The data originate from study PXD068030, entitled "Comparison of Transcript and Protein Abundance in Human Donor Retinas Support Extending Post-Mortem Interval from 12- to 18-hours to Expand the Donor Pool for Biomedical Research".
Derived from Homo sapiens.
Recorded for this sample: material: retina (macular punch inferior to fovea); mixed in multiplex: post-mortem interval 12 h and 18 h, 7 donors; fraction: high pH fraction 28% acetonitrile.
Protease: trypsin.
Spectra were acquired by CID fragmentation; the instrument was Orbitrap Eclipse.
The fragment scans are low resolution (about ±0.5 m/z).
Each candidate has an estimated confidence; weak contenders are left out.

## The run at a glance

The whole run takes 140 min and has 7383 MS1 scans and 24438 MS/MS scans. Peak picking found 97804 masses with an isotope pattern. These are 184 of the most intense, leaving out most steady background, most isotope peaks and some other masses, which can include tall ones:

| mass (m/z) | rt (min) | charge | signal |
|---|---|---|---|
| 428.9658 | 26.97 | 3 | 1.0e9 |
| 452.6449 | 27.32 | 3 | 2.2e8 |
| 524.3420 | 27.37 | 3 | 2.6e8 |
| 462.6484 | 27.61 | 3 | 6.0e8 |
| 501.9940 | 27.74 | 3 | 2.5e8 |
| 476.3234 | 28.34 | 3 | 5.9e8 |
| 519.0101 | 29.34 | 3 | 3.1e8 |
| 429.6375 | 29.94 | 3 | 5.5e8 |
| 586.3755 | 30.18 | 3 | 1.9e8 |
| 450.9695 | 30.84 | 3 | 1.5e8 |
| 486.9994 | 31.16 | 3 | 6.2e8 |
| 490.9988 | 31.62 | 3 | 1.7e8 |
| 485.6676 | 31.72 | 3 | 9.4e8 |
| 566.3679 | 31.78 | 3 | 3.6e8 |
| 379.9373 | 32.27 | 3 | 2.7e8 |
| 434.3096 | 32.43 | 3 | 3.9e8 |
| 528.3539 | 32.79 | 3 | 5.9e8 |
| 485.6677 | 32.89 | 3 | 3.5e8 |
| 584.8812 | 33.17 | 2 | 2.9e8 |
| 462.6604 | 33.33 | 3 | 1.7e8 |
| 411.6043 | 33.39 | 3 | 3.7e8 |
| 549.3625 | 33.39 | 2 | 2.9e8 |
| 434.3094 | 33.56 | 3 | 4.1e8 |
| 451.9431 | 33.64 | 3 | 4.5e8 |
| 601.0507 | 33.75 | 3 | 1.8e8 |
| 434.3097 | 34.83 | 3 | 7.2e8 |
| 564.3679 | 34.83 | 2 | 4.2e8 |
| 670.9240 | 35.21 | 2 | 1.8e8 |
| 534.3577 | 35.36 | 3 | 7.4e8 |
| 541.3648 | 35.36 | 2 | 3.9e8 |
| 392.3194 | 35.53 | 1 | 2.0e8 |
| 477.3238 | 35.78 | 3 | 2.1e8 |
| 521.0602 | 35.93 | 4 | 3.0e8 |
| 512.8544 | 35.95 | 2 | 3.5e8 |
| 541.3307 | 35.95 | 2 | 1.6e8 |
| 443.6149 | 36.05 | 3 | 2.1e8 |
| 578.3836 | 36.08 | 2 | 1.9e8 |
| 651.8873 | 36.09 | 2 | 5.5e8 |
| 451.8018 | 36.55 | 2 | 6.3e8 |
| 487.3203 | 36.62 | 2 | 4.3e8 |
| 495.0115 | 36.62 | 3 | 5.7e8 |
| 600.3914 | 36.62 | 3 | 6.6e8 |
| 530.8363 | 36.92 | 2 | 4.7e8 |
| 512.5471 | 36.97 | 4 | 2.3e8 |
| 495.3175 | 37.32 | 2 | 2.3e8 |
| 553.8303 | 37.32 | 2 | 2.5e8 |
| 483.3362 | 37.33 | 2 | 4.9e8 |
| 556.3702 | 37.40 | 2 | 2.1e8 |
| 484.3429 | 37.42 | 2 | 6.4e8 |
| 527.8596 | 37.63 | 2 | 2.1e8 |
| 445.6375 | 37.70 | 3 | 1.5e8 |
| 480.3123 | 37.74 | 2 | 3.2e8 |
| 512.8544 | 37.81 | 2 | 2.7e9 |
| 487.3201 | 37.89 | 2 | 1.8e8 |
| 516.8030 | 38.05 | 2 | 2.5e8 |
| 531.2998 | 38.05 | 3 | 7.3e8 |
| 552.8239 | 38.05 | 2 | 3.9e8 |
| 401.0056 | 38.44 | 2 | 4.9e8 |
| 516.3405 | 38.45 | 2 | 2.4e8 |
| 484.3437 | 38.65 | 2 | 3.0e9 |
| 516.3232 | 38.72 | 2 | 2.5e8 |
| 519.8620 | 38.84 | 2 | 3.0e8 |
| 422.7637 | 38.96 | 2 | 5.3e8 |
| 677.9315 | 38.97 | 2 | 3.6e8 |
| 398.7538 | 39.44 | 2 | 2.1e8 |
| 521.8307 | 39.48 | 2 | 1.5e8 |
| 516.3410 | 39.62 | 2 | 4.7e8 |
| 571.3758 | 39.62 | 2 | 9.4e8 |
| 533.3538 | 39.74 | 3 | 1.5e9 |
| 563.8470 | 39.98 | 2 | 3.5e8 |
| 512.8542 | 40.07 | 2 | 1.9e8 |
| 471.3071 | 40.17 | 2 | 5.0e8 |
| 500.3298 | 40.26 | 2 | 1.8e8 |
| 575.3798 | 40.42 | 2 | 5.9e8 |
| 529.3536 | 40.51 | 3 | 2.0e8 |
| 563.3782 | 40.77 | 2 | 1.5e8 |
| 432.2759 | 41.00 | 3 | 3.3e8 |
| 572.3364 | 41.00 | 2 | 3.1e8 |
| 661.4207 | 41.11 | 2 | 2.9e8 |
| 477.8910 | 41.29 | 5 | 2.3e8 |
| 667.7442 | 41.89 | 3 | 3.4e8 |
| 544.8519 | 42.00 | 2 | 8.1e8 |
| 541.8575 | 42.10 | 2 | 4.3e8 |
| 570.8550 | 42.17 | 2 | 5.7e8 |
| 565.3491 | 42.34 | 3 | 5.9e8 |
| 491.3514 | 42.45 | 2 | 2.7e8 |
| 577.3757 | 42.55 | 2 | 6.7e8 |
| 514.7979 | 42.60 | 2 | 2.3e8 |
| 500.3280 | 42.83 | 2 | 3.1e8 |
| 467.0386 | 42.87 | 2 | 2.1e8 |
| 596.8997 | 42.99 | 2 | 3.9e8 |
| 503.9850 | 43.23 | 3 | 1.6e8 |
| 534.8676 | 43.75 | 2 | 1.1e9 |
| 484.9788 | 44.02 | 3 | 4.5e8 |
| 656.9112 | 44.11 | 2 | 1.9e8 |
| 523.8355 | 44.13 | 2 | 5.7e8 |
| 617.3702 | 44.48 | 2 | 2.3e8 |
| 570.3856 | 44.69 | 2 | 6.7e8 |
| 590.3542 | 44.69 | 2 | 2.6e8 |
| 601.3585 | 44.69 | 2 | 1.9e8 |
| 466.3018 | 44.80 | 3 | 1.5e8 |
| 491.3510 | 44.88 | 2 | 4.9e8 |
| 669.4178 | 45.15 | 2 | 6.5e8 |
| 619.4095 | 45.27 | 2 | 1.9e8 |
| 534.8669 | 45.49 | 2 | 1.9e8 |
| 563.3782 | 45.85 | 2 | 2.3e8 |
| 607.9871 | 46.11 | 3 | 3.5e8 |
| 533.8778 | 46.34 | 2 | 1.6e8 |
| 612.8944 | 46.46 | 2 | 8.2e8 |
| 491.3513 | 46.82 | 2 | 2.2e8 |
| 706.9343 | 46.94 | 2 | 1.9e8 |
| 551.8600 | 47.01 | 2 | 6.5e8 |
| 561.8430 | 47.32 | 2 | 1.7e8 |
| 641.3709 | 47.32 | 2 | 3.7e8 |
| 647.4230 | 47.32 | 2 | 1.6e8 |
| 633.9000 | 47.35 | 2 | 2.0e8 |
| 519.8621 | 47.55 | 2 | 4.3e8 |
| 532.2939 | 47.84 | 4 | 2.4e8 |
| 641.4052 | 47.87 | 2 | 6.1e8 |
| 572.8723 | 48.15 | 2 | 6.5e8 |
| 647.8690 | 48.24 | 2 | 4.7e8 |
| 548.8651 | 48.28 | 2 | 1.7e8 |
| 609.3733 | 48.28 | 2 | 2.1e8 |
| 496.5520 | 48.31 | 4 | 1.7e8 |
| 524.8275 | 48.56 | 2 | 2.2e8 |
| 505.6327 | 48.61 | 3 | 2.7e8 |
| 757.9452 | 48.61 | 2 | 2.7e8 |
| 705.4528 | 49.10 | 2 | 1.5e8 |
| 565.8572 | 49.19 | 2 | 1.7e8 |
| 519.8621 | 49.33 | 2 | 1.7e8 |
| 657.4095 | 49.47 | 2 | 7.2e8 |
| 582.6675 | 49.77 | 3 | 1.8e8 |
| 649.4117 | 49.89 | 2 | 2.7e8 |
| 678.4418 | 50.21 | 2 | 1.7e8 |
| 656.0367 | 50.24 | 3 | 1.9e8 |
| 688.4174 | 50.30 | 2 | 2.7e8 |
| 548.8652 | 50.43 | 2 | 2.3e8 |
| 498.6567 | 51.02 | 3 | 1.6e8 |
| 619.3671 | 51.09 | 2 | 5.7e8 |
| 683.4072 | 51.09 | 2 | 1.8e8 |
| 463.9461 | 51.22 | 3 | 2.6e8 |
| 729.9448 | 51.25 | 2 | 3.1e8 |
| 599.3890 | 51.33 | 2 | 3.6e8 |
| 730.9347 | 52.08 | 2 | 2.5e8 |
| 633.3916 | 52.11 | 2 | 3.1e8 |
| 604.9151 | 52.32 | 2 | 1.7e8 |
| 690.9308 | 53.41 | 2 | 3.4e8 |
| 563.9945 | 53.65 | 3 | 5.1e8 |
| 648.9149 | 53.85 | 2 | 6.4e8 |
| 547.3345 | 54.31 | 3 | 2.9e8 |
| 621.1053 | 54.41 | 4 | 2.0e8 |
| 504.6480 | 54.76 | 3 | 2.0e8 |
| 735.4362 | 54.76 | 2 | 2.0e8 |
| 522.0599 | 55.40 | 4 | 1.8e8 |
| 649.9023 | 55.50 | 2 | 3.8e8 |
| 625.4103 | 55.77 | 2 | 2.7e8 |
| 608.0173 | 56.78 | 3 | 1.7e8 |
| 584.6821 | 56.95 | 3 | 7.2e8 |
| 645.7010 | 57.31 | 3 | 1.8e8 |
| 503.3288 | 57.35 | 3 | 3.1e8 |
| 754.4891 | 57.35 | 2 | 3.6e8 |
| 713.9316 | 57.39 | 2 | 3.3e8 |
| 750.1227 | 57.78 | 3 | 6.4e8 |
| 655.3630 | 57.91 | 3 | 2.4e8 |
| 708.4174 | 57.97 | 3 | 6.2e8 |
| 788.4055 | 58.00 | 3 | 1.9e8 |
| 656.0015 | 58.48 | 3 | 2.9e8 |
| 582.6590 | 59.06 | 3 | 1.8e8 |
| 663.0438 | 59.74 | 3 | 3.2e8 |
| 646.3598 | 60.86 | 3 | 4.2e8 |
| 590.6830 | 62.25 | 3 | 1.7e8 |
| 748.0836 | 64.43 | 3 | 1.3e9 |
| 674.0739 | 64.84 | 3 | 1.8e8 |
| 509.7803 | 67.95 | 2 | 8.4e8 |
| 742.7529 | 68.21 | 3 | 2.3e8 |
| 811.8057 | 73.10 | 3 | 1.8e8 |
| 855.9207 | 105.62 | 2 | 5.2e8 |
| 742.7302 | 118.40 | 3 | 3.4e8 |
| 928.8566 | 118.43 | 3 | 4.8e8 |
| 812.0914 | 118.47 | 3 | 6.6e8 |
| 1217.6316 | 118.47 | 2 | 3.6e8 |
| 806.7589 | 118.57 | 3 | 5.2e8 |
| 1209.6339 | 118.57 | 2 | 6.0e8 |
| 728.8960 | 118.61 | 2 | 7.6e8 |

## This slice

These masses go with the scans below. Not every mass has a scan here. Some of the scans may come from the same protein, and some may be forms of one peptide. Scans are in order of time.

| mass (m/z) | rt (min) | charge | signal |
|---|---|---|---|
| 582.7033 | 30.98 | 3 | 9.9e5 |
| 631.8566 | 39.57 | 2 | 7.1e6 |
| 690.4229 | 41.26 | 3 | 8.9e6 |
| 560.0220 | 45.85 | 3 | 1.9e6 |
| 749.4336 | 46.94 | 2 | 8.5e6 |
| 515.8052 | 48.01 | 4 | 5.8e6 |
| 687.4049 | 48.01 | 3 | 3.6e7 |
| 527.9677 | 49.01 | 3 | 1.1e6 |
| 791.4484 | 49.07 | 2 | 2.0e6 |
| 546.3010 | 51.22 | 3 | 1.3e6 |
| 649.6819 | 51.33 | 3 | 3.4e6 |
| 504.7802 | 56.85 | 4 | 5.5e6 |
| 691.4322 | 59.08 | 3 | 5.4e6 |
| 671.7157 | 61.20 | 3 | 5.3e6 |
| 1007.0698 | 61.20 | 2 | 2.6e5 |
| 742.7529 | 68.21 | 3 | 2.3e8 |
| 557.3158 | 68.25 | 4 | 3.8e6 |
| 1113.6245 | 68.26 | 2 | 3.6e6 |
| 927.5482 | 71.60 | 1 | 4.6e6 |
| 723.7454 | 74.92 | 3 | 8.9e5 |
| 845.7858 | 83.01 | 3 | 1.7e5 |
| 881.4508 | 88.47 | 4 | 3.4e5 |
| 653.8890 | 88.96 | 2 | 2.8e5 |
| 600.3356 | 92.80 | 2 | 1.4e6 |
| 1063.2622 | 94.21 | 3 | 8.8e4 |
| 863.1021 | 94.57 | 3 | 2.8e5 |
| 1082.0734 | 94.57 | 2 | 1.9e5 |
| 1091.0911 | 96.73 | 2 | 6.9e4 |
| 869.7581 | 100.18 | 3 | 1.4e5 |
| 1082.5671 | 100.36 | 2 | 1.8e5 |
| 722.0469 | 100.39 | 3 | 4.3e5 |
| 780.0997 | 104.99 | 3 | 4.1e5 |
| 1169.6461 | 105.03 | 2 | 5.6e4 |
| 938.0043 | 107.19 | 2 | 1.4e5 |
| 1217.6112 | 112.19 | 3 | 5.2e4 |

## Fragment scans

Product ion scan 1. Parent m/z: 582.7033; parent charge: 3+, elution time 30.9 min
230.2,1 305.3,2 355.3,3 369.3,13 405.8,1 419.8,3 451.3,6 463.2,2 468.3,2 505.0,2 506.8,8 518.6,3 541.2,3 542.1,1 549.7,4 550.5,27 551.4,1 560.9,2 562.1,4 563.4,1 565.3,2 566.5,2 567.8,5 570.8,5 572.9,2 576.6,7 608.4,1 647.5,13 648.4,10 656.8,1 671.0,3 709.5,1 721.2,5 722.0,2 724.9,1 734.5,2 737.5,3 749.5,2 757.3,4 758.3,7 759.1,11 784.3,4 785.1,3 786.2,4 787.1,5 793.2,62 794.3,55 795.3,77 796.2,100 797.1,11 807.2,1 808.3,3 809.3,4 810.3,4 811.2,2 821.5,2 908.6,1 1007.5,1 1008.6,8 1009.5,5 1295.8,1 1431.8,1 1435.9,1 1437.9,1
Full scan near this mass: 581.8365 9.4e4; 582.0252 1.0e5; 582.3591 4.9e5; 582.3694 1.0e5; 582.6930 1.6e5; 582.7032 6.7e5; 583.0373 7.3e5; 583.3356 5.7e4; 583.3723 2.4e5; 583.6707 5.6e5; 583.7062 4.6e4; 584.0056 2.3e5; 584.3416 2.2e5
Candidate sequences:
1. [+304.2071]-TK[+304.2071]SSSPVK[+304.2071] 90%
Labelled peaks: y1 at 451.3, y3 at 647.5, y4 at 734.5, y7^2 at 671.0, b2^2 at 419.8, b4^2 at 506.8, b7 at 1295.8, y2 or b5^2 at 550.5

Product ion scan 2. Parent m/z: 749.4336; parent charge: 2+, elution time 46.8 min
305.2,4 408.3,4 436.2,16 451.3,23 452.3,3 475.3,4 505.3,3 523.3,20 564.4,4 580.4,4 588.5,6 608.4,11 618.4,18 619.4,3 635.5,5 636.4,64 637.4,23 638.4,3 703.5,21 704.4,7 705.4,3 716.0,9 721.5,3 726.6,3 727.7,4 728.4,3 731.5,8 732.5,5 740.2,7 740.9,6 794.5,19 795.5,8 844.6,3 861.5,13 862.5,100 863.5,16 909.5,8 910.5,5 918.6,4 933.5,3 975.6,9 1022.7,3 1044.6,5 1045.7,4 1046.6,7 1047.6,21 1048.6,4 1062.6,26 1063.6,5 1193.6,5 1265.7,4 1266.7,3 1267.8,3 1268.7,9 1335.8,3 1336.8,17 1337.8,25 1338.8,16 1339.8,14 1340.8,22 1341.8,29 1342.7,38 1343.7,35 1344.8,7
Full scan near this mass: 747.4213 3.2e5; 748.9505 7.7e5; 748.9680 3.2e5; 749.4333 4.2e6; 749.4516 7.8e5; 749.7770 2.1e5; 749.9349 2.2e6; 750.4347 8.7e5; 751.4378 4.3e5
Candidate sequences:
1. [+304.2071]-MSLPQGEK[+304.2071] 99%
Labelled peaks: y1 at 451.3, y2 at 580.4, y3 at 637.4, y5 at 862.5, y6 at 975.6, y7 at 1062.6, b1 at 436.2, b2 at 523.3, b3 at 636.4, b5 at 861.5, b6 at 918.6, b7 at 1047.6, y7-18 at 1044.6, b2-18 at 505.3, b3-18 at 618.4, a1 at 408.3, a3 at 608.4, y1 isotope at 452.3, y3 isotope at 638.4, y5 isotope at 863.5, b7 isotope at 1048.6, y7 isotope at 1063.6

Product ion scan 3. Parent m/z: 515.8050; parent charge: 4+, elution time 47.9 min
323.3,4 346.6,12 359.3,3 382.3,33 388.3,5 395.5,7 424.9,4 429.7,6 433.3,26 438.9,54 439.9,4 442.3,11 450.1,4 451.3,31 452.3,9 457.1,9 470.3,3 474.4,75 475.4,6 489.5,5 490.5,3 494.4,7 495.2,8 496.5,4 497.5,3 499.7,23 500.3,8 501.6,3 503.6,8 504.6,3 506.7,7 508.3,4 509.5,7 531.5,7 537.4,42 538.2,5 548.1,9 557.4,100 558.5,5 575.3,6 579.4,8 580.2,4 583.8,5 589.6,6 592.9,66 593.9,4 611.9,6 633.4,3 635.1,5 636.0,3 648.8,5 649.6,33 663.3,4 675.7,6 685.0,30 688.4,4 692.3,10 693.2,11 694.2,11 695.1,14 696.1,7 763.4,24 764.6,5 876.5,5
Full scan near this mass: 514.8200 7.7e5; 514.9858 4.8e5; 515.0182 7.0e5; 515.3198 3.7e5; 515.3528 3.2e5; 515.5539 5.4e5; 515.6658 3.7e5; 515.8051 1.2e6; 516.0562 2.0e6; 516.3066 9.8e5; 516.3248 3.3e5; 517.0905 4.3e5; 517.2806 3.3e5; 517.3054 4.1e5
Candidate sequences:
1. [+304.2071]-NC[+57.0215]LALADDK[+304.2071]K[+304.2071] 99%
Labelled peaks: y1 at 451.3, y2^2 at 442.3, y4^2 at 557.4, y5^2 at 592.9, y6^2 at 649.6, y7^2 at 685.0, y7^3 at 457.1, y9^3 at 548.1, b2 at 579.4, b3 at 692.3, b4 at 763.4, b4^2 at 382.3, b5 at 876.5, b5^2 at 438.9, b6^2 at 474.4, y1-18 or y6^3 at 433.3, y1 isotope at 452.3, b2 isotope at 580.2, b4 isotope at 764.6

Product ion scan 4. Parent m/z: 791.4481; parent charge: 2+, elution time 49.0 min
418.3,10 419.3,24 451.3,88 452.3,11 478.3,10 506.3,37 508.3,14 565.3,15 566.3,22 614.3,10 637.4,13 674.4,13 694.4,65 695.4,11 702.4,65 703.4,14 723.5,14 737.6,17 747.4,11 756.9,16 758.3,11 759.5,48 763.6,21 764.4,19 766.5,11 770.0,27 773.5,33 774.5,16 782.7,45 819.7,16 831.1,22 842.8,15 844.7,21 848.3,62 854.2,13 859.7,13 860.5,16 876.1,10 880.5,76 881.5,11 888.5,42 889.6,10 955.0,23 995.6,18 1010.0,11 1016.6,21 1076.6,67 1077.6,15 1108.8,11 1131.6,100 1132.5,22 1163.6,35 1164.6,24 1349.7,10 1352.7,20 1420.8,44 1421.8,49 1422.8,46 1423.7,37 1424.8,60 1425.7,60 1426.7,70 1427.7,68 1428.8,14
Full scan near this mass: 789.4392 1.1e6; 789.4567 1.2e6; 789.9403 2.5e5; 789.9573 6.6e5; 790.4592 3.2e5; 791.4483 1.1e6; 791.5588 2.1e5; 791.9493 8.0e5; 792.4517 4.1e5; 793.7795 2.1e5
Candidate sequences:
1. [+304.2071]-NSPVWGADK[+304.2071] 99%
Labelled peaks: y1 at 451.3, y2 at 566.3, y3 at 637.4, y4 at 694.4, y5 at 880.5, y7 at 1076.6, y8 at 1163.6, b1 at 419.3, b2 at 506.3, b4 at 702.4, b5 at 888.5, b7 at 1016.6, b8 at 1131.6, a2 at 478.3, a4 at 674.4, a5 at 860.5, p-18^2 at 782.7, y1 isotope at 452.3, y4 isotope at 695.4, b4 isotope at 703.4, y5 isotope at 881.5, b5 isotope at 889.6, y7 isotope at 1077.6, b8 isotope at 1132.5, y8 isotope at 1164.6

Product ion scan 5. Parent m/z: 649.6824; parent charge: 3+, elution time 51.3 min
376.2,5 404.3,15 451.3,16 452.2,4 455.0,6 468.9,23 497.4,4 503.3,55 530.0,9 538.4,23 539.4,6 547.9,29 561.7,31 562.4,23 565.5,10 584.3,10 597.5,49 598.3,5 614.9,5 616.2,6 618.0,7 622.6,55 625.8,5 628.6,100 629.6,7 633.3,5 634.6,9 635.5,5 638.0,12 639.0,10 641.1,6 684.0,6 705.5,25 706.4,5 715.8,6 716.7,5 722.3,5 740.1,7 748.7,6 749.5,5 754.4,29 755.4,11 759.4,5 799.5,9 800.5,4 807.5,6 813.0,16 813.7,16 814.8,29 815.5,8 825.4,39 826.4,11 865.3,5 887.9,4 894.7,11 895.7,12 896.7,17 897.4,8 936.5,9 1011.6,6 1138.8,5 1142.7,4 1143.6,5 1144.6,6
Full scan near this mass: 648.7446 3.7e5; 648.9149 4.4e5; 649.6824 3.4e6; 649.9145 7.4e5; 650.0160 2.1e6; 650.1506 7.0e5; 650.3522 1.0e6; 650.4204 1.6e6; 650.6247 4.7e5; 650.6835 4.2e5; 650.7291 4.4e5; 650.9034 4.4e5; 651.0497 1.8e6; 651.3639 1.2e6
Candidate sequences:
1. [+304.2071]-IYAM[+15.9949]HWATDSK[+304.2071] 98%
Labelled peaks: y1 at 451.3, y2 at 538.4, y4 at 754.4, y5 at 825.4, y6 at 1011.6, y9^2 at 684.0, b4 at 799.5, b5 at 936.5, b5^2 at 468.9, b6^2 at 561.7, b7^2 at 597.5, b9^2 at 705.5, y5-18^2 at 404.3, y1 isotope at 452.2, y2 isotope at 539.4, y4 isotope at 755.4, b4 isotope at 800.5, y5 isotope at 826.4

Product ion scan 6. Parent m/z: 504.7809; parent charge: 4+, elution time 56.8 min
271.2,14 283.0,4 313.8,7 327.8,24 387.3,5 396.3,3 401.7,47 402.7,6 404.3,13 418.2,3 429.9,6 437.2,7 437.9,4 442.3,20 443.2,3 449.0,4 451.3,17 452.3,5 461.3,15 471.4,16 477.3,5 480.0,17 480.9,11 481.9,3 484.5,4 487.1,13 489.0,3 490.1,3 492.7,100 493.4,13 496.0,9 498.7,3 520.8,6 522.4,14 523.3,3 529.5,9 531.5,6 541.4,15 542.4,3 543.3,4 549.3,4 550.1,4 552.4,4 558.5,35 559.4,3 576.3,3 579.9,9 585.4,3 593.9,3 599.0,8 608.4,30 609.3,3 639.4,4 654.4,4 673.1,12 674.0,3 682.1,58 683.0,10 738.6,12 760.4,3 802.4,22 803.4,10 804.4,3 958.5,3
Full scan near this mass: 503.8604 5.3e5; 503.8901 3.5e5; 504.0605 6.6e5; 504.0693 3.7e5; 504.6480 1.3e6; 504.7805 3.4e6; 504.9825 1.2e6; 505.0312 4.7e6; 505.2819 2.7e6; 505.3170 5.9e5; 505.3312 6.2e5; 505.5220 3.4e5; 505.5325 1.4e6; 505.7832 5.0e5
Candidate sequences:
1. [+304.2071]-HVLFGTVGVPEHTYR 99%
Labelled peaks: y4 at 576.3, y6 at 802.4, y7^2 at 451.3, y8 at 958.5, y8^2 at 480.0, y9^2 at 529.5, y10^2 at 579.9, y12^2 at 682.1, y13^2 at 738.6, y13^3 at 492.7, b1 at 442.3, b2 at 541.4, b2^2 at 271.2, b3 at 654.4, b3^2 at 327.8, b8^2 at 558.5, y12-18^2 at 673.1, y6^2 or b4^2 at 401.7, b1 isotope at 443.2, b2 isotope at 542.4, y6 isotope at 803.4

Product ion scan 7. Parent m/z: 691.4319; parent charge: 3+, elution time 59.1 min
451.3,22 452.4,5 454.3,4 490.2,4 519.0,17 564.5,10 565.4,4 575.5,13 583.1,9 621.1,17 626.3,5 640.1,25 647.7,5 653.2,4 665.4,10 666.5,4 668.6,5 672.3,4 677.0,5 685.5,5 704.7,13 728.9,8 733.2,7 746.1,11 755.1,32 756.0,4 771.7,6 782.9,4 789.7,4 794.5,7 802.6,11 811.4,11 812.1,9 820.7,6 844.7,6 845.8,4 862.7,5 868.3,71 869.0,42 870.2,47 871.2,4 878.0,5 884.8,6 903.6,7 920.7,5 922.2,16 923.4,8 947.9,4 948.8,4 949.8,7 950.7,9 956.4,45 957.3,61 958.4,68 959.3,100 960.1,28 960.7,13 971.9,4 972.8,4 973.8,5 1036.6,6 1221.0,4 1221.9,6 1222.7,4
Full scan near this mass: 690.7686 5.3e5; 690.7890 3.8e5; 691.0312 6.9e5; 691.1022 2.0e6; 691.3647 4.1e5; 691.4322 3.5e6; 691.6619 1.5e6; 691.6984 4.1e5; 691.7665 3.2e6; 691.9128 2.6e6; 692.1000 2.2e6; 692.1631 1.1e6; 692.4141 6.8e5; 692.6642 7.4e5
Candidate sequences:
1. [+304.2071]-GK[+304.2071]IELEETIK[+304.2071] 99%
Labelled peaks: y1 at 451.3, y2 at 564.5, y3 at 665.4, b5^2 at 575.5, b7^2 at 704.7, b8^2 at 755.1, b9^2 at 811.4, b8-18^2 at 746.1, b9-18^2 at 802.6, y6^2 or b4^2 at 519.0, y8^2 or b6^2 at 640.1, y1 isotope at 452.4, y2 isotope at 565.4, y3 isotope at 666.5

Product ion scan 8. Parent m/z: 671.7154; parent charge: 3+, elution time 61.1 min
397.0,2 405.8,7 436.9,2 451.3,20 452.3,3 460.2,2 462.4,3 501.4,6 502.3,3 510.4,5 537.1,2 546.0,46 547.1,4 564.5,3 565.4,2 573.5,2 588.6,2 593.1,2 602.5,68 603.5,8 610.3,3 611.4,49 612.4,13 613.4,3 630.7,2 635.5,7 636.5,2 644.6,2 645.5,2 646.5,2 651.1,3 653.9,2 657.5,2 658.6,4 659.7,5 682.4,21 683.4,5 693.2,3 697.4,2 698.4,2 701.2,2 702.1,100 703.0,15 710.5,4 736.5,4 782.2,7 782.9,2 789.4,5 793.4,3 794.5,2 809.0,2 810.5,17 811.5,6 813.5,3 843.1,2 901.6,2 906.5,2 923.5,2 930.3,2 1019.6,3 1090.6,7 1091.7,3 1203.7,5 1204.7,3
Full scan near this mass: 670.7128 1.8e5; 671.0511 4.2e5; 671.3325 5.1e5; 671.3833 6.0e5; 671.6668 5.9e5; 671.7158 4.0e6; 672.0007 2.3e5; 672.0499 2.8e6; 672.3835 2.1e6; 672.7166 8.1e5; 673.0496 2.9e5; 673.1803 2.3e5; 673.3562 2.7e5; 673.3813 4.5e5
Candidate sequences:
1. [+304.2071]-QIGSVTEAIQAC[+57.0215]K[+304.2071] 99%
Labelled peaks: y1 at 451.3, y2 at 611.4, y3 at 682.4, y4 at 810.5, y4^2 at 405.8, y5^2 at 462.4, b5 at 789.4, b7 at 1019.6, b7^2 at 510.4, b8 at 1090.6, b8^2 at 546.0, b9 at 1203.7, b9^2 at 602.5, b11^2 at 702.1, y4-17 at 793.4, y1 isotope at 452.3, y2 isotope at 612.4, y3 isotope at 683.4, y4-17 isotope at 794.5, y4 isotope at 811.5, b8 isotope at 1091.7, b9 isotope at 1204.7

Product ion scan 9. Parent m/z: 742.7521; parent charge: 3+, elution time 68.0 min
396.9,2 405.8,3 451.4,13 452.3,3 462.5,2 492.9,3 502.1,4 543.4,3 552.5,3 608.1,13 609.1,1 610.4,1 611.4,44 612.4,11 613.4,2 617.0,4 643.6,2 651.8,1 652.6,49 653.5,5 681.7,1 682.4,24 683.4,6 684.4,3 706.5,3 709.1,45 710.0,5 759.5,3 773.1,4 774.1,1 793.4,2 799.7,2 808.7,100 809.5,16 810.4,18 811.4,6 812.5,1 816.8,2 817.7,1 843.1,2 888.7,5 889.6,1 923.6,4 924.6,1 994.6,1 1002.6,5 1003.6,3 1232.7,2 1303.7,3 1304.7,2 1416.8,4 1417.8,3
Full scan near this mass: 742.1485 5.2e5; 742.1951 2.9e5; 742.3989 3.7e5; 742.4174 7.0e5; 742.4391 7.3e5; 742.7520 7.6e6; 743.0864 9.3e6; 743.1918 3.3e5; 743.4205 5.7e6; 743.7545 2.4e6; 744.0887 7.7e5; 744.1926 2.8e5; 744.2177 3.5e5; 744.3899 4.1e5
Relative to scan 8, the neutral mass is about 213.11 Da heavier. Shared peaks include that scan's y1, y2, y3, y4, y4^2 and y5^2. Shifted by that mass, divided by the ion's charge: that scan's b5 to 1002.6 (b7 here), b7 to 1232.7 (b9 here), b7^2 to 617.0 (b9^2 here), b8 to 1303.7 (b10 here), b8^2 to 652.6 (b10^2 here).
Candidate sequences:
1. [+304.2071]-VNQIGSVTEAIQAC[+57.0215]K[+304.2071] 99%
Labelled peaks: y1 at 451.4, y2 at 611.4, y3 at 682.4, y4 at 810.4, y4^2 at 405.8, y5 at 923.6, y5^2 at 462.5, y6 at 994.6, b4 at 759.5, b7 at 1002.6, b8^2 at 552.5, b9 at 1232.7, b9^2 at 617.0, b10 at 1303.7, b10^2 at 652.6, b11 at 1416.8, b11^2 at 709.1, b12^2 at 773.1, b13^2 at 808.7, b14^2 at 888.7, b7-18^2 at 492.9, b8-18^2 at 543.4, b9-18^2 at 608.1, y1 isotope at 452.3, y2 isotope at 612.4, y3 isotope at 683.4, y4 isotope at 811.4, y5 isotope at 924.6, b7 isotope at 1003.6, b10 isotope at 1304.7, b11 isotope at 1417.8

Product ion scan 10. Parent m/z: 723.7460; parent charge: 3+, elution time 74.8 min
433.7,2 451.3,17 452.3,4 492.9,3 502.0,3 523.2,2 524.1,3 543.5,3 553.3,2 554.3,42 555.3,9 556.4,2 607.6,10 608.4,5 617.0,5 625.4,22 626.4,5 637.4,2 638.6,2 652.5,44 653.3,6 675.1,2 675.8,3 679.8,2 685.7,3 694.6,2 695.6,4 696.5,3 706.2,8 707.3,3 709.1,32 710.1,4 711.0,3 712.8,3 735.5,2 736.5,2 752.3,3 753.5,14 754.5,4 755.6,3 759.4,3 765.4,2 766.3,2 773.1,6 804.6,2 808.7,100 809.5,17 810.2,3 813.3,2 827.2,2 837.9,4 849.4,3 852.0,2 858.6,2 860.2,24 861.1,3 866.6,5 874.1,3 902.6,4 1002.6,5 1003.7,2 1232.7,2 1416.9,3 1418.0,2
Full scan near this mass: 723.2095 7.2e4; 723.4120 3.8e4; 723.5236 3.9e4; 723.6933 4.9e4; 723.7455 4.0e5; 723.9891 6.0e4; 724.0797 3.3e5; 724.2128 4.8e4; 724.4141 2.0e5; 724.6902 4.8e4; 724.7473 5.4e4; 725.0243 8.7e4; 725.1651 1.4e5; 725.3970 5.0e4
Against scan 9, this peptide measures about 57.02 Da lighter. The peaks in common include that scan's b9, b9^2, b10^2, b11, b11^2, b12^2, b13^2 and y1. Moved by the same mass, divided by the ion's charge: that scan's b14^2 to 860.2, y2 to 554.3, y3 to 625.4, y4 to 753.5, y5 to 866.6.
Candidate sequences:
1. [+304.2071]-VNQIGSVTEAIQACK[+304.2071] 99%
Labelled peaks: y1 at 451.3, y2 at 554.3, y3 at 625.4, y4 at 753.5, y5 at 866.6, y11^2 at 706.2, b4 at 759.4, b7 at 1002.6, b7^2 at 502.0, b9 at 1232.7, b9^2 at 617.0, b10^2 at 652.5, b11 at 1416.9, b11^2 at 709.1, b12^2 at 773.1, b13^2 at 808.7, b14^2 at 860.2, y1 isotope at 452.3, y2 isotope at 555.3, y3 isotope at 626.4, y4 isotope at 754.5, b7 isotope at 1003.7, b11 isotope at 1418.0

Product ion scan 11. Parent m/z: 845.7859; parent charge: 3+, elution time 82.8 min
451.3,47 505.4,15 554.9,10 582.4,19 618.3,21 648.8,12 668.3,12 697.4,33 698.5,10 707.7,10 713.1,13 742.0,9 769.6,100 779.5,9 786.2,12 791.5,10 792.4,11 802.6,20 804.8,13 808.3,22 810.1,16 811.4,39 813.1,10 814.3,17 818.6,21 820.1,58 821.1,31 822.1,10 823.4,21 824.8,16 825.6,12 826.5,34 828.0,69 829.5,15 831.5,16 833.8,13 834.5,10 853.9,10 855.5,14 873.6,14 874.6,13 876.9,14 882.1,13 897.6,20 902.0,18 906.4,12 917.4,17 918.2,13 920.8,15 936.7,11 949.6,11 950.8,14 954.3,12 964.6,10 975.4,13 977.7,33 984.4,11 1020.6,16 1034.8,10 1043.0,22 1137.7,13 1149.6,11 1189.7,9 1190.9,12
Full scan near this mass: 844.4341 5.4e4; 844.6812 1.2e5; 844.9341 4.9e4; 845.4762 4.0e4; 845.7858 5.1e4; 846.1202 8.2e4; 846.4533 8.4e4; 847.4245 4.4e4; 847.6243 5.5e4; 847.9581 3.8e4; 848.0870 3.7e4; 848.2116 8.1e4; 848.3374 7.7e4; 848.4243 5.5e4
Candidate sequences:
1. [+304.2071]-QNVQVFEFQLTAEDMK[+304.2071] 99%
Labelled peaks: y1 at 451.3, y2 at 582.4, y3 at 697.4, y4 at 826.5, y5 at 897.6, b5 at 873.6, b6 at 1020.6, b9^2 at 713.1, b10^2 at 769.6, b11^2 at 820.1, b14^2 at 977.7, b12^2 or b5-18 at 855.5, b15^2 or y15-18^2 at 1043.0, y3 isotope at 698.5

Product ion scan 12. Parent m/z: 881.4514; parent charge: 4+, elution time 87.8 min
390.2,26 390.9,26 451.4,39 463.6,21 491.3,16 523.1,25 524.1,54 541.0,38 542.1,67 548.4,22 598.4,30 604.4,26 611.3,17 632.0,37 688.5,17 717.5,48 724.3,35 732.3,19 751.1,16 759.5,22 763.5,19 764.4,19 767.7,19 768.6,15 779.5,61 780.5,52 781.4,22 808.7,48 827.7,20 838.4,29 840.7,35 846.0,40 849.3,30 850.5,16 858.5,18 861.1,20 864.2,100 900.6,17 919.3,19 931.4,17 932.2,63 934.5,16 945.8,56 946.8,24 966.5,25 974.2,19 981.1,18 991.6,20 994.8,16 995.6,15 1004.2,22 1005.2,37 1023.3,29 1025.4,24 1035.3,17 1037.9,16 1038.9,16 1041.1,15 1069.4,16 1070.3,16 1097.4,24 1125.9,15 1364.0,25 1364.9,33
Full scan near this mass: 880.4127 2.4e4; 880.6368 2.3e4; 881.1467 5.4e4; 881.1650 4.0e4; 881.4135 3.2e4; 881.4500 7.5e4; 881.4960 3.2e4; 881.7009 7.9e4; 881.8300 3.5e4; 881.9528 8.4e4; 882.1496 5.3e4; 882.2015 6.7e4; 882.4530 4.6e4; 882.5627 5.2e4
Candidate sequences:
1. [+304.2071]-QQDLNIM[+15.9949]VLASSSTVVMQDESFPAC[+57.0215]K[+304.2071] 85%
Labelled peaks: y1 at 451.4, y2 at 611.3, y4 at 779.5, y4^2 at 390.2, y11^2 at 808.7, b16^2 at 1004.2, b15-18^2 at 945.8, y15^2 or y6-18 at 995.6

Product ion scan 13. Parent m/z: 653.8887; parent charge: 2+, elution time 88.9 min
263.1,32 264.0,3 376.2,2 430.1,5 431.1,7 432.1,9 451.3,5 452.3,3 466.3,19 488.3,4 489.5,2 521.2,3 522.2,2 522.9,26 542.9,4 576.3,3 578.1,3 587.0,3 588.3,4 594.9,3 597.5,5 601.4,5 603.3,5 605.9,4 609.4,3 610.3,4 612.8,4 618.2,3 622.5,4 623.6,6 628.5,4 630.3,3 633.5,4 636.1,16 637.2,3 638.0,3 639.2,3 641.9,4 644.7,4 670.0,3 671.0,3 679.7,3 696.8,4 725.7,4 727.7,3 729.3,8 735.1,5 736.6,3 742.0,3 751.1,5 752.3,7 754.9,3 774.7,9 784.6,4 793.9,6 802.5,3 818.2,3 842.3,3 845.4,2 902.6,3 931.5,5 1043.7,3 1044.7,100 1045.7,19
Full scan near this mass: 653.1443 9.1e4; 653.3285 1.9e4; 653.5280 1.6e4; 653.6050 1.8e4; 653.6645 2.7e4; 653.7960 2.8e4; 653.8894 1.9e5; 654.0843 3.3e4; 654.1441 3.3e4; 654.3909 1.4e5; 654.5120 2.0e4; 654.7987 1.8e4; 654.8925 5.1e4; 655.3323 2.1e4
Candidate sequences:
1. [+304.2071]-ALQSNIIPF 95%
Labelled peaks: y2 at 263.1, y5 at 603.3, b7 at 1044.7, b7 isotope at 1045.7

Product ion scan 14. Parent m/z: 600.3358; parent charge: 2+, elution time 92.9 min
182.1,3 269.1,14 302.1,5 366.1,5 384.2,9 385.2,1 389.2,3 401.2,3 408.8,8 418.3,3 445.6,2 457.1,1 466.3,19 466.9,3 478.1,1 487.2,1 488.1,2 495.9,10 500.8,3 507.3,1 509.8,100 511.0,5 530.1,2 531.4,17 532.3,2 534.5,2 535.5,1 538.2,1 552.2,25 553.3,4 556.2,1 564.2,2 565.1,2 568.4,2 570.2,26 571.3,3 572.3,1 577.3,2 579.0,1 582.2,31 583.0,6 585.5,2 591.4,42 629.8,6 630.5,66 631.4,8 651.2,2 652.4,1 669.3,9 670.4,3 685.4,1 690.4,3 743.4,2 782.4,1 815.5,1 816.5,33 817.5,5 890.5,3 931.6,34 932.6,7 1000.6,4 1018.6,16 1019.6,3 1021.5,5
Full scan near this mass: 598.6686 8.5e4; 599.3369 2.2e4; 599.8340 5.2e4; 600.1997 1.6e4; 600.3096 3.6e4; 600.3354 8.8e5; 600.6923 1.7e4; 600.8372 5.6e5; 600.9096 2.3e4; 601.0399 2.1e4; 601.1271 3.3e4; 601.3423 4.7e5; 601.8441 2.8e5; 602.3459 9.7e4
Candidate sequences:
1. [+304.2071]-LIVWDSY 99%
Labelled peaks: y1 at 182.1, y2 at 269.1, y3 at 384.2, y4 at 570.2, y5 at 669.3, b1 at 418.3, b2 at 531.4, b3 at 630.5, b4 at 816.5, b5 at 931.6, b6 at 1018.6, y3-18 at 366.1, y4-18 at 552.2, y5-18 at 651.2, b6-18 at 1000.6, p-18^2 at 591.4, y3 isotope at 385.2, b2 isotope at 532.3, y4-18 isotope at 553.3, y4 isotope at 571.3, b3 isotope at 631.4, y5-18 isotope at 652.4, y5 isotope at 670.4, b4 isotope at 817.5, b5 isotope at 932.6, b6 isotope at 1019.6

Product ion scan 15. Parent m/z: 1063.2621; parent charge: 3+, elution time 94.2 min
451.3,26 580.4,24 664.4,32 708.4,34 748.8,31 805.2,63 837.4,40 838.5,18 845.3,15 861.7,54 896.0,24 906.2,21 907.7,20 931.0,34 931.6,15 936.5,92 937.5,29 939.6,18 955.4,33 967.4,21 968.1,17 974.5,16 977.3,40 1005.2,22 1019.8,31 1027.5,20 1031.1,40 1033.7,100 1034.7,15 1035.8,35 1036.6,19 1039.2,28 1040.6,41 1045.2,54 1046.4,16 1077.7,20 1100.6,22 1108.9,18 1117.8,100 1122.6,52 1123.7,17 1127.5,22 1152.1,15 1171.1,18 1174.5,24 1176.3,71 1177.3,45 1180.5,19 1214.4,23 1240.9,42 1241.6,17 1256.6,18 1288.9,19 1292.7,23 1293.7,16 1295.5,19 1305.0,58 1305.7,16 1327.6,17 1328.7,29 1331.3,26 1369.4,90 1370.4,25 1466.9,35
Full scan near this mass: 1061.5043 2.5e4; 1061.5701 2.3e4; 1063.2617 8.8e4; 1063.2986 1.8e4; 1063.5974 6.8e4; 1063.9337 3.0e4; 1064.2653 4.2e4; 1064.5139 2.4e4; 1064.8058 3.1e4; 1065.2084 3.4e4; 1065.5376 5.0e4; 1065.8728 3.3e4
Candidate sequences:
1. [+304.2071]-AVDHIN[+0.9840]STIAPALISSGLSVVEQEK[+304.2071] 85%
Labelled peaks: y1 at 451.3, y2 at 580.4, y3 at 708.4, y4 at 837.4, y5 at 936.5, y6 at 1035.8, y7 at 1122.6, y9 at 1292.7, y11 at 1466.9, y15^2 at 931.0, y20^2 at 1174.5, b6 at 955.4, b9 at 1256.6, b10 at 1327.6, b10^2 at 664.4, b12^2 at 748.8, b13^2 at 805.2, b14^2 at 861.7, b17^2 at 977.3, b18^2 at 1033.7, b21^2 at 1176.3, b22^2 at 1240.9, b23^2 at 1305.0, b24^2 at 1369.4, b15-18^2 at 896.0, b16-18^2 at 939.6, b17-18^2 at 968.1, y4 isotope at 838.5, y7 isotope at 1123.7, y9 isotope at 1293.7

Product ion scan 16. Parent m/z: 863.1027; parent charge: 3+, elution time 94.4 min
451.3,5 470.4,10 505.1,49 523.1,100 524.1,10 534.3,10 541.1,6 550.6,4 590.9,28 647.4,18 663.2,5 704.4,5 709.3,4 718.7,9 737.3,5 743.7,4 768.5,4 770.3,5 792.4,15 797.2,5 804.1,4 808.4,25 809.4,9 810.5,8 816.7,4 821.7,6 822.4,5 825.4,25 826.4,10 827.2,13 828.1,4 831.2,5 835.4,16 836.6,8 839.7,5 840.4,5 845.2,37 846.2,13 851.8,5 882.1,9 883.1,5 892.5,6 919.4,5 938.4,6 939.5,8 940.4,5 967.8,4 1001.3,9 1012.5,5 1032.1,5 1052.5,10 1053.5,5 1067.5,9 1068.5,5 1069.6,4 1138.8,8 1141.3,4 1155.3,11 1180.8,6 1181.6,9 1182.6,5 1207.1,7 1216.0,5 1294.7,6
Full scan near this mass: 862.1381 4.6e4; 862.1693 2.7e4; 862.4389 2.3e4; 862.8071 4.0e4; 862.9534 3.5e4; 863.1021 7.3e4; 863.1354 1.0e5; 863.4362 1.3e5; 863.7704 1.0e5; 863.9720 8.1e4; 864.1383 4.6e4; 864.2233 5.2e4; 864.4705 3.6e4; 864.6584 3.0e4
Candidate sequences:
1. [+304.2071]-C[+57.0215]DEVMQLLLENLGNENVHR 99%
Labelled peaks: y7 at 825.4, y9 at 1052.5, y10 at 1181.6, y11 at 1294.7, b3 at 709.3, b4 at 808.4, b5 at 939.5, b6 at 1067.5, b6^2 at 534.3, b12^2 at 882.1, b15^2 at 1032.1, b17^2 at 1138.8, b18^2 at 1207.1, b4 isotope at 809.4, y7 isotope at 826.4, b5 isotope at 940.4, y9 isotope at 1053.5, b6 isotope at 1068.5, y10 isotope at 1182.6

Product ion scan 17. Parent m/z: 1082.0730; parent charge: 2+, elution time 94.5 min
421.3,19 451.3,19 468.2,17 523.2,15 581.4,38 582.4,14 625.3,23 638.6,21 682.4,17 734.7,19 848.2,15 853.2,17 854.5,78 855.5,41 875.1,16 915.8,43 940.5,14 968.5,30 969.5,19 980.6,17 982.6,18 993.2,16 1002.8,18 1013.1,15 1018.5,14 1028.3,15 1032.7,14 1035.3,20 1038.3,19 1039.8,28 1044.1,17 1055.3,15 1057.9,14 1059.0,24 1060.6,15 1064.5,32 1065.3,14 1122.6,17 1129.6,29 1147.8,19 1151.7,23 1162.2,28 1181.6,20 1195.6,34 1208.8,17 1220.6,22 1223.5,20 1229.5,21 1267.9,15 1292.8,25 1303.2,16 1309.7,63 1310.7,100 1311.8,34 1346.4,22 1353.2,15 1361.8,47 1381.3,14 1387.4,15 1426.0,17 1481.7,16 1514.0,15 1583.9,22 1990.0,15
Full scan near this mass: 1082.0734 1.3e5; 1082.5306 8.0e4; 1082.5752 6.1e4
Candidate sequences:
1. [+304.2071]-YITGDQLGALYQDFVR 90%
Labelled peaks: y3 at 421.3, y7 at 940.5, y10 at 1181.6, y11 at 1309.7, y13 at 1481.7, b1 at 468.2, b2 at 581.4, b3 at 682.4, b5 at 854.5, b6 at 982.6, b9 at 1223.5, b2 isotope at 582.4, b5 isotope at 855.5

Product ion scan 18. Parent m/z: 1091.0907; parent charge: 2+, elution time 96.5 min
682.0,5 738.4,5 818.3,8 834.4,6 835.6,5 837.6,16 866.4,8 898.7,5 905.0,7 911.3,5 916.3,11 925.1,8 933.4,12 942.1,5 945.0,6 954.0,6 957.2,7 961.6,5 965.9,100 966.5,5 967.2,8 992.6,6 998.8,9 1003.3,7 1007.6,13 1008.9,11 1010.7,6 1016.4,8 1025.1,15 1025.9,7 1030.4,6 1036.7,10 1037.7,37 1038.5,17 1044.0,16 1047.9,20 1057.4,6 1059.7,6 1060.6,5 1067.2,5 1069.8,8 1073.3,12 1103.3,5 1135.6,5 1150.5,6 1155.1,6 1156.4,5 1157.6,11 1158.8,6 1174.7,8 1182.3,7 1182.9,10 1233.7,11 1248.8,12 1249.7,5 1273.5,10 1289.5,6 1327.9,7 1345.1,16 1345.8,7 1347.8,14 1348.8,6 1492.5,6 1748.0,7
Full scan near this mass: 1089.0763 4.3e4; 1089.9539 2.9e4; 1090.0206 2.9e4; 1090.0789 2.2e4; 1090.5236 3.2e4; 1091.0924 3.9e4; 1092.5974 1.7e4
Candidate sequences:
1. [+304.2071]-FTANVGIQIVGDDLTVTN 90%
Labelled peaks: y8 at 834.4, y9 at 933.4, y11 at 1174.7, b4 at 738.4, b5 at 837.6, b7 at 1007.6, b8 at 1135.6, b9 at 1248.8, b10 at 1347.8, b14 at 1748.0, y11-17 at 1157.6, a6 at 866.4, b9 isotope at 1249.7, b10 isotope at 1348.8

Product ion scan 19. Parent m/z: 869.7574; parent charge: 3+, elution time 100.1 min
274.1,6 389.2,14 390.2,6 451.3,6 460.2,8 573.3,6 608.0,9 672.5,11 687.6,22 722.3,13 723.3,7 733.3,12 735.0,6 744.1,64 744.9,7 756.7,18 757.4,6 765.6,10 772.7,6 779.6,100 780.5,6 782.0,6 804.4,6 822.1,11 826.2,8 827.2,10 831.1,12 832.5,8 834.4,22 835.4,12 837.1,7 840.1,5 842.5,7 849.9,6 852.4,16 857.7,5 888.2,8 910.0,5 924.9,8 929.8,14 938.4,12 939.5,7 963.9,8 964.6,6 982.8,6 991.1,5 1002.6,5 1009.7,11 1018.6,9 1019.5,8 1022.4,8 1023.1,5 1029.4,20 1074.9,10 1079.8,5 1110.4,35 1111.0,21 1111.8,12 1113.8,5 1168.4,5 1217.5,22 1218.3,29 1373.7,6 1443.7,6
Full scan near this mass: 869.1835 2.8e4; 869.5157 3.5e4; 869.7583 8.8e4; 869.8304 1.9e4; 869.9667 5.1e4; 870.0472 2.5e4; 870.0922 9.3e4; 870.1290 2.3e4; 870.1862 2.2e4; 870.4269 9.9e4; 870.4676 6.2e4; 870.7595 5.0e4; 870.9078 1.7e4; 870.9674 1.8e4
Candidate sequences:
1. [+304.2071]-FC[+57.0215]EYNPVEVSMLTC[+57.0215]LADVR 90%
Labelled peaks: y2 at 274.1, y3 at 389.2, y4 at 460.2, y5 at 573.3, y6 at 733.3, y7 at 834.4, y15^2 at 852.4, b7^2 at 608.0, b8^2 at 672.5, b9^2 at 722.3, b10^2 at 765.6, b11^2 at 831.1, b13^2 at 938.4, b15^2 at 1074.9, b16^2 at 1110.4, b18^2 at 1217.5, y16-18^2 at 924.9, b10-18^2 at 756.7, b11-18^2 at 822.1, y7 isotope at 835.4

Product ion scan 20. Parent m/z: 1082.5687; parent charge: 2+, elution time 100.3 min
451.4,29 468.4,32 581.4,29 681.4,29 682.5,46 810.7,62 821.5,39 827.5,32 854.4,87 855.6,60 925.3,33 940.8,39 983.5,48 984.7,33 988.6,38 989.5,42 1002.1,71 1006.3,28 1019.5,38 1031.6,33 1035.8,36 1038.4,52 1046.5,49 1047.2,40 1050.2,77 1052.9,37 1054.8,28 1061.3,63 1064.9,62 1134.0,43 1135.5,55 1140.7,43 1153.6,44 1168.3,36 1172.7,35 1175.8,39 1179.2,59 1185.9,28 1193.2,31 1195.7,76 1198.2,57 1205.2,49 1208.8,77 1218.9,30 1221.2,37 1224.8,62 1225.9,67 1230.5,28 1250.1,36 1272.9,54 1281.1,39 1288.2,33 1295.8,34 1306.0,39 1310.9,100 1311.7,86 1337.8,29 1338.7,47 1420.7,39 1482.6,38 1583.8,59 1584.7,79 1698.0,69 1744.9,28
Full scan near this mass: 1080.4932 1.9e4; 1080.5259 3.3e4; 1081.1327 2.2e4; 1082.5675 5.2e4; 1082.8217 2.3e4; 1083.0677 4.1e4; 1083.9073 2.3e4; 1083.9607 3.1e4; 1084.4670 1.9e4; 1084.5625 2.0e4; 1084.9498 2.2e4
Against scan 17, the neutral mass is about 0.99 Da heavier. Shared peaks include scan 17's b1, b2, b3 and b5.
Candidate sequences:
1. [+304.2071]-YITGDQ[+0.9840]LGALYQDFVR 98%
Labelled peaks: y6 at 827.5, y11 at 1310.9, y13 at 1482.6, y14 at 1583.8, b1 at 468.4, b2 at 581.4, b3 at 682.5, b5 at 854.4, b6 at 983.5, b8 at 1153.6, b9 at 1224.8, b10 at 1337.8, b5 isotope at 855.6, y11 isotope at 1311.7

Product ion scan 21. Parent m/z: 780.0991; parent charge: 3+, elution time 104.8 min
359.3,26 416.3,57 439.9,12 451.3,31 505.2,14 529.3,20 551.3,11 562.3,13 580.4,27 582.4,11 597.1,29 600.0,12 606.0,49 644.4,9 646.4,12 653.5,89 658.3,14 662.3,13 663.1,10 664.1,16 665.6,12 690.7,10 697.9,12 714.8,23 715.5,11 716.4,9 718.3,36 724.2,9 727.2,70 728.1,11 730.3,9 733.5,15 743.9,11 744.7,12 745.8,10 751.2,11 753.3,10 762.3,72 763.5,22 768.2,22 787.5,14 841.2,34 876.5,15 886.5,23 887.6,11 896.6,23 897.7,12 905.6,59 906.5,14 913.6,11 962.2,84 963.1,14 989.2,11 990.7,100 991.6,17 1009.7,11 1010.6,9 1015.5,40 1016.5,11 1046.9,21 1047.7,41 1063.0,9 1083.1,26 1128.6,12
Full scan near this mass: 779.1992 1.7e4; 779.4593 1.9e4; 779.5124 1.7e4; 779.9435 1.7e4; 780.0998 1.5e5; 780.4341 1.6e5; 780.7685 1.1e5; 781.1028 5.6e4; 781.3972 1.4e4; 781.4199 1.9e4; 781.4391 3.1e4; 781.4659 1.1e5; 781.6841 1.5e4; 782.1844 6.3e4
Candidate sequences:
1. [+304.2071]-EVLSYLNSLEVEELGLAR 99%
Labelled peaks: y3 at 359.3, y4 at 416.3, y5 at 529.3, y6 at 658.3, y7 at 787.5, y8 at 886.5, y9 at 1015.5, y10 at 1128.6, y12^2 at 665.6, b3 at 646.4, b4 at 733.5, b6 at 1009.7, b8^2 at 606.0, b9^2 at 662.3, b10^2 at 727.2, b12^2 at 841.2, b13^2 at 905.6, b14^2 at 962.2, b15^2 at 990.7, b4-18 at 715.5, b9-18^2 at 653.5, b13-18^2 or b5 at 896.6, y8 isotope at 887.6, y9 isotope at 1016.5

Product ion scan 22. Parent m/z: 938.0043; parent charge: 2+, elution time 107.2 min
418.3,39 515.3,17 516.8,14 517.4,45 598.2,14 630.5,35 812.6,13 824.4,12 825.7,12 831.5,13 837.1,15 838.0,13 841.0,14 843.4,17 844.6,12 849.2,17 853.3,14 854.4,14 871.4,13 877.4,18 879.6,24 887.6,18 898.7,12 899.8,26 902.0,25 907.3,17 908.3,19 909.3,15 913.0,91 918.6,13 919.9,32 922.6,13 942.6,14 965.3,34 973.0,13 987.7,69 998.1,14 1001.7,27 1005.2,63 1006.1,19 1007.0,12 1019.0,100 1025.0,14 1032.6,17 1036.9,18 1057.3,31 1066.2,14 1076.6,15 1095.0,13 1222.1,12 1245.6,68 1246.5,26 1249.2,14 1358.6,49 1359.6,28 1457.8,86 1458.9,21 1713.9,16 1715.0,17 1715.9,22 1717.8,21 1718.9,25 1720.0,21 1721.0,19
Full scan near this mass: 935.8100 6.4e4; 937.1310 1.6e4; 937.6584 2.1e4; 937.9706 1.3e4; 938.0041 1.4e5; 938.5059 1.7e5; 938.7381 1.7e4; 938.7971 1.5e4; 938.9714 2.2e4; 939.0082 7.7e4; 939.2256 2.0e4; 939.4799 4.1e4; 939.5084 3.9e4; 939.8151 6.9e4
Candidate sequences:
1. [+304.2071]-IVIGMDVAASEFYR 90%
Labelled peaks: y7 at 843.4, y8 at 942.6, y11 at 1245.6, y12 at 1358.6, y13 at 1457.8, b1 at 418.3, b2 at 517.4, b3 at 630.5, b7 at 1032.6, y11 isotope at 1246.5, y12 isotope at 1359.6, y13 isotope at 1458.9

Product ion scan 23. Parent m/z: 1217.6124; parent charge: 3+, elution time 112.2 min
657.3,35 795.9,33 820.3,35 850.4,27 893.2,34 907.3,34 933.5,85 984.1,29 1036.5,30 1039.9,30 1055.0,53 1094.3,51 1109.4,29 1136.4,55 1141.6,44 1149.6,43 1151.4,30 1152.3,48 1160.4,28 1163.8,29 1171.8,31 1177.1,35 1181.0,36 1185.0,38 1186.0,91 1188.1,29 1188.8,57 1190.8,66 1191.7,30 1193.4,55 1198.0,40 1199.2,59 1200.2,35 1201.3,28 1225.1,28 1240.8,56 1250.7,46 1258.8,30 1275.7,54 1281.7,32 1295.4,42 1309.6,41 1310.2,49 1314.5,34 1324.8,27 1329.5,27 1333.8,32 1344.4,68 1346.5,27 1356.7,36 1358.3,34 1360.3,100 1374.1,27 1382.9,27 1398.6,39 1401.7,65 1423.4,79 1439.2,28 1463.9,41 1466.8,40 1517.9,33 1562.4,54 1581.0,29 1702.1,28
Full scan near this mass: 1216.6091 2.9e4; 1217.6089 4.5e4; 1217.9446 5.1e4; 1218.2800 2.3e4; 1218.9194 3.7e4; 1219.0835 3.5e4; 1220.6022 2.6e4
Candidate sequences:
1. [+304.2071]-WLEDNLDHTDSSLLQDNVAFVLC[+57.0215]LDTVGR as its M+1 isotope 90%
Labelled peaks: y7 at 820.3, y8 at 933.5, y11 at 1250.7, y13 at 1463.9, y25^2 at 1401.7, b7 at 1190.8, b15^2 at 1036.5, b16^2 at 1094.3, b17^2 at 1151.4, b7 isotope at 1191.7

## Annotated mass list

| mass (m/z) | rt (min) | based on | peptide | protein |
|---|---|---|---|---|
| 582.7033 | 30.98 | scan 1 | [+304.2071]-TK[+304.2071]SSSPVK[+304.2071] | MAP1B |
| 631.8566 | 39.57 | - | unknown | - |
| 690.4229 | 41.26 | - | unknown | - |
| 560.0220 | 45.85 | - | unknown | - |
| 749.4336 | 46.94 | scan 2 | [+304.2071]-MSLPQGEK[+304.2071] | GLUL |
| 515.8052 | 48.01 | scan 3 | [+304.2071]-NC[+57.0215]LALADDK[+304.2071]K[+304.2071] | MACROH2A1 |
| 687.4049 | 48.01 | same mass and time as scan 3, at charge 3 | [+304.2071]-NC[+57.0215]LALADDK[+304.2071]K[+304.2071] | MACROH2A1 |
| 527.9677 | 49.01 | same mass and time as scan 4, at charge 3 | [+304.2071]-NSPVWGADK[+304.2071] | MACROH2A1 |
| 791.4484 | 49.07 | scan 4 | [+304.2071]-NSPVWGADK[+304.2071] | MACROH2A1 |
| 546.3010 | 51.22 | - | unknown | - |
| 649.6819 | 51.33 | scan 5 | [+304.2071]-IYAM[+15.9949]HWATDSK[+304.2071] | GNB3 |
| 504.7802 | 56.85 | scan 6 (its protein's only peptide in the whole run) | [+304.2071]-HVLFGTVGVPEHTYR | THY1 (rests on one peptide) |
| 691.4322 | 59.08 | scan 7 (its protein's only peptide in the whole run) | [+304.2071]-GK[+304.2071]IELEETIK[+304.2071] | NDUFA6 (rests on one peptide) |
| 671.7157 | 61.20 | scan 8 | [+304.2071]-QIGSVTEAIQAC[+57.0215]K[+304.2071] | ENO2 |
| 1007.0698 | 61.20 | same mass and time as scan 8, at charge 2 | [+304.2071]-QIGSVTEAIQAC[+57.0215]K[+304.2071] | ENO2 |
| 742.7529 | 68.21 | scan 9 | [+304.2071]-VNQIGSVTEAIQAC[+57.0215]K[+304.2071] | ENO2 |
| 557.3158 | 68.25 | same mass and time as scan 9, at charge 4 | [+304.2071]-VNQIGSVTEAIQAC[+57.0215]K[+304.2071] | ENO2 |
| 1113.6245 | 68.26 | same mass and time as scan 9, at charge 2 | [+304.2071]-VNQIGSVTEAIQAC[+57.0215]K[+304.2071] | ENO2 |
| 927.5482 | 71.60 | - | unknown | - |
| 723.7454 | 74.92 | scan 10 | [+304.2071]-VNQIGSVTEAIQACK[+304.2071] | ENO2 |
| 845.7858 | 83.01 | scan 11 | [+304.2071]-QNVQVFEFQLTAEDMK[+304.2071] | AKR1C3 |
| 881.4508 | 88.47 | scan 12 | [+304.2071]-QQDLNIM[+15.9949]VLASSSTVVMQDESFPAC[+57.0215]K[+304.2071] | MAP1B |
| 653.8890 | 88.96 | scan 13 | [+304.2071]-ALQSNIIPF | KPNB1 |
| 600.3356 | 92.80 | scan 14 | [+304.2071]-LIVWDSY | GNB3 |
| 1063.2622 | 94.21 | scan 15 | [+304.2071]-AVDHIN[+0.9840]STIAPALISSGLSVVEQEK[+304.2071] | ENO2 |
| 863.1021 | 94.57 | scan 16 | [+304.2071]-C[+57.0215]DEVMQLLLENLGNENVHR | KPNB1 |
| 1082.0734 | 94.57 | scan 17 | [+304.2071]-YITGDQLGALYQDFVR | ENO2 |
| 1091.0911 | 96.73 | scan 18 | [+304.2071]-FTANVGIQIVGDDLTVTN | ENO2 |
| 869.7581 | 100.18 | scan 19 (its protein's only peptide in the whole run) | [+304.2071]-FC[+57.0215]EYNPVEVSMLTC[+57.0215]LADVR | RECK (rests on one peptide) |
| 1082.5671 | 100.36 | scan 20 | [+304.2071]-YITGDQ[+0.9840]LGALYQDFVR | ENO2 |
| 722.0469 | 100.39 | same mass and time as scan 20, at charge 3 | [+304.2071]-YITGDQ[+0.9840]LGALYQDFVR | ENO2 |
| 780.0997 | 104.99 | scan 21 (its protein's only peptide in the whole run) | [+304.2071]-EVLSYLNSLEVEELGLAR | TSPYL5 (rests on one peptide) |
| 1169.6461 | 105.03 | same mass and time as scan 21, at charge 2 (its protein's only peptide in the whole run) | [+304.2071]-EVLSYLNSLEVEELGLAR | TSPYL5 (rests on one peptide) |
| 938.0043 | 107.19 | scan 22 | [+304.2071]-IVIGMDVAASEFYR | ENO2 |
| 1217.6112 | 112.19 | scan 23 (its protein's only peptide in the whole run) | [+304.2071]-WLEDNLDHTDSSLLQDNVAFVLC[+57.0215]LDTVGR as its M+1 isotope | NCLN (rests on one peptide) |

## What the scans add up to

- Scans 1 and 12: 2 peptides of Microtubule-associated protein 1B (MAP1B, P46821). These scans cover residues 2252-2259 and 2440-2465 of its 2468 residues.
- Scans 3 and 4: 2 peptides of Core histone macro-H2A.1 (MACROH2A1, O75367). These scans cover residues 274-282 and 293-302 of its 369 residues.
- Scans 5 and 14: 2 peptides of Guanine nucleotide-binding protein G(I)/G(S)/G(T) subunit beta-3 (GNB3, P16520). These scans cover residues 58-68 and 79-85 of its 340 residues.
- Scans 8, 9, 10, 15, 17, 18, 20 and 22: 6 peptides of Gamma-enolase (ENO2, P09104). These scans cover residues 65-89, 240-253, 270-285, 307-324 and 344-358 of its 434 residues.
- Scans 13 and 16: 2 peptides of Importin subunit beta-1 (KPNB1, Q14974). These scans cover residues 680-707 of its 876 residues.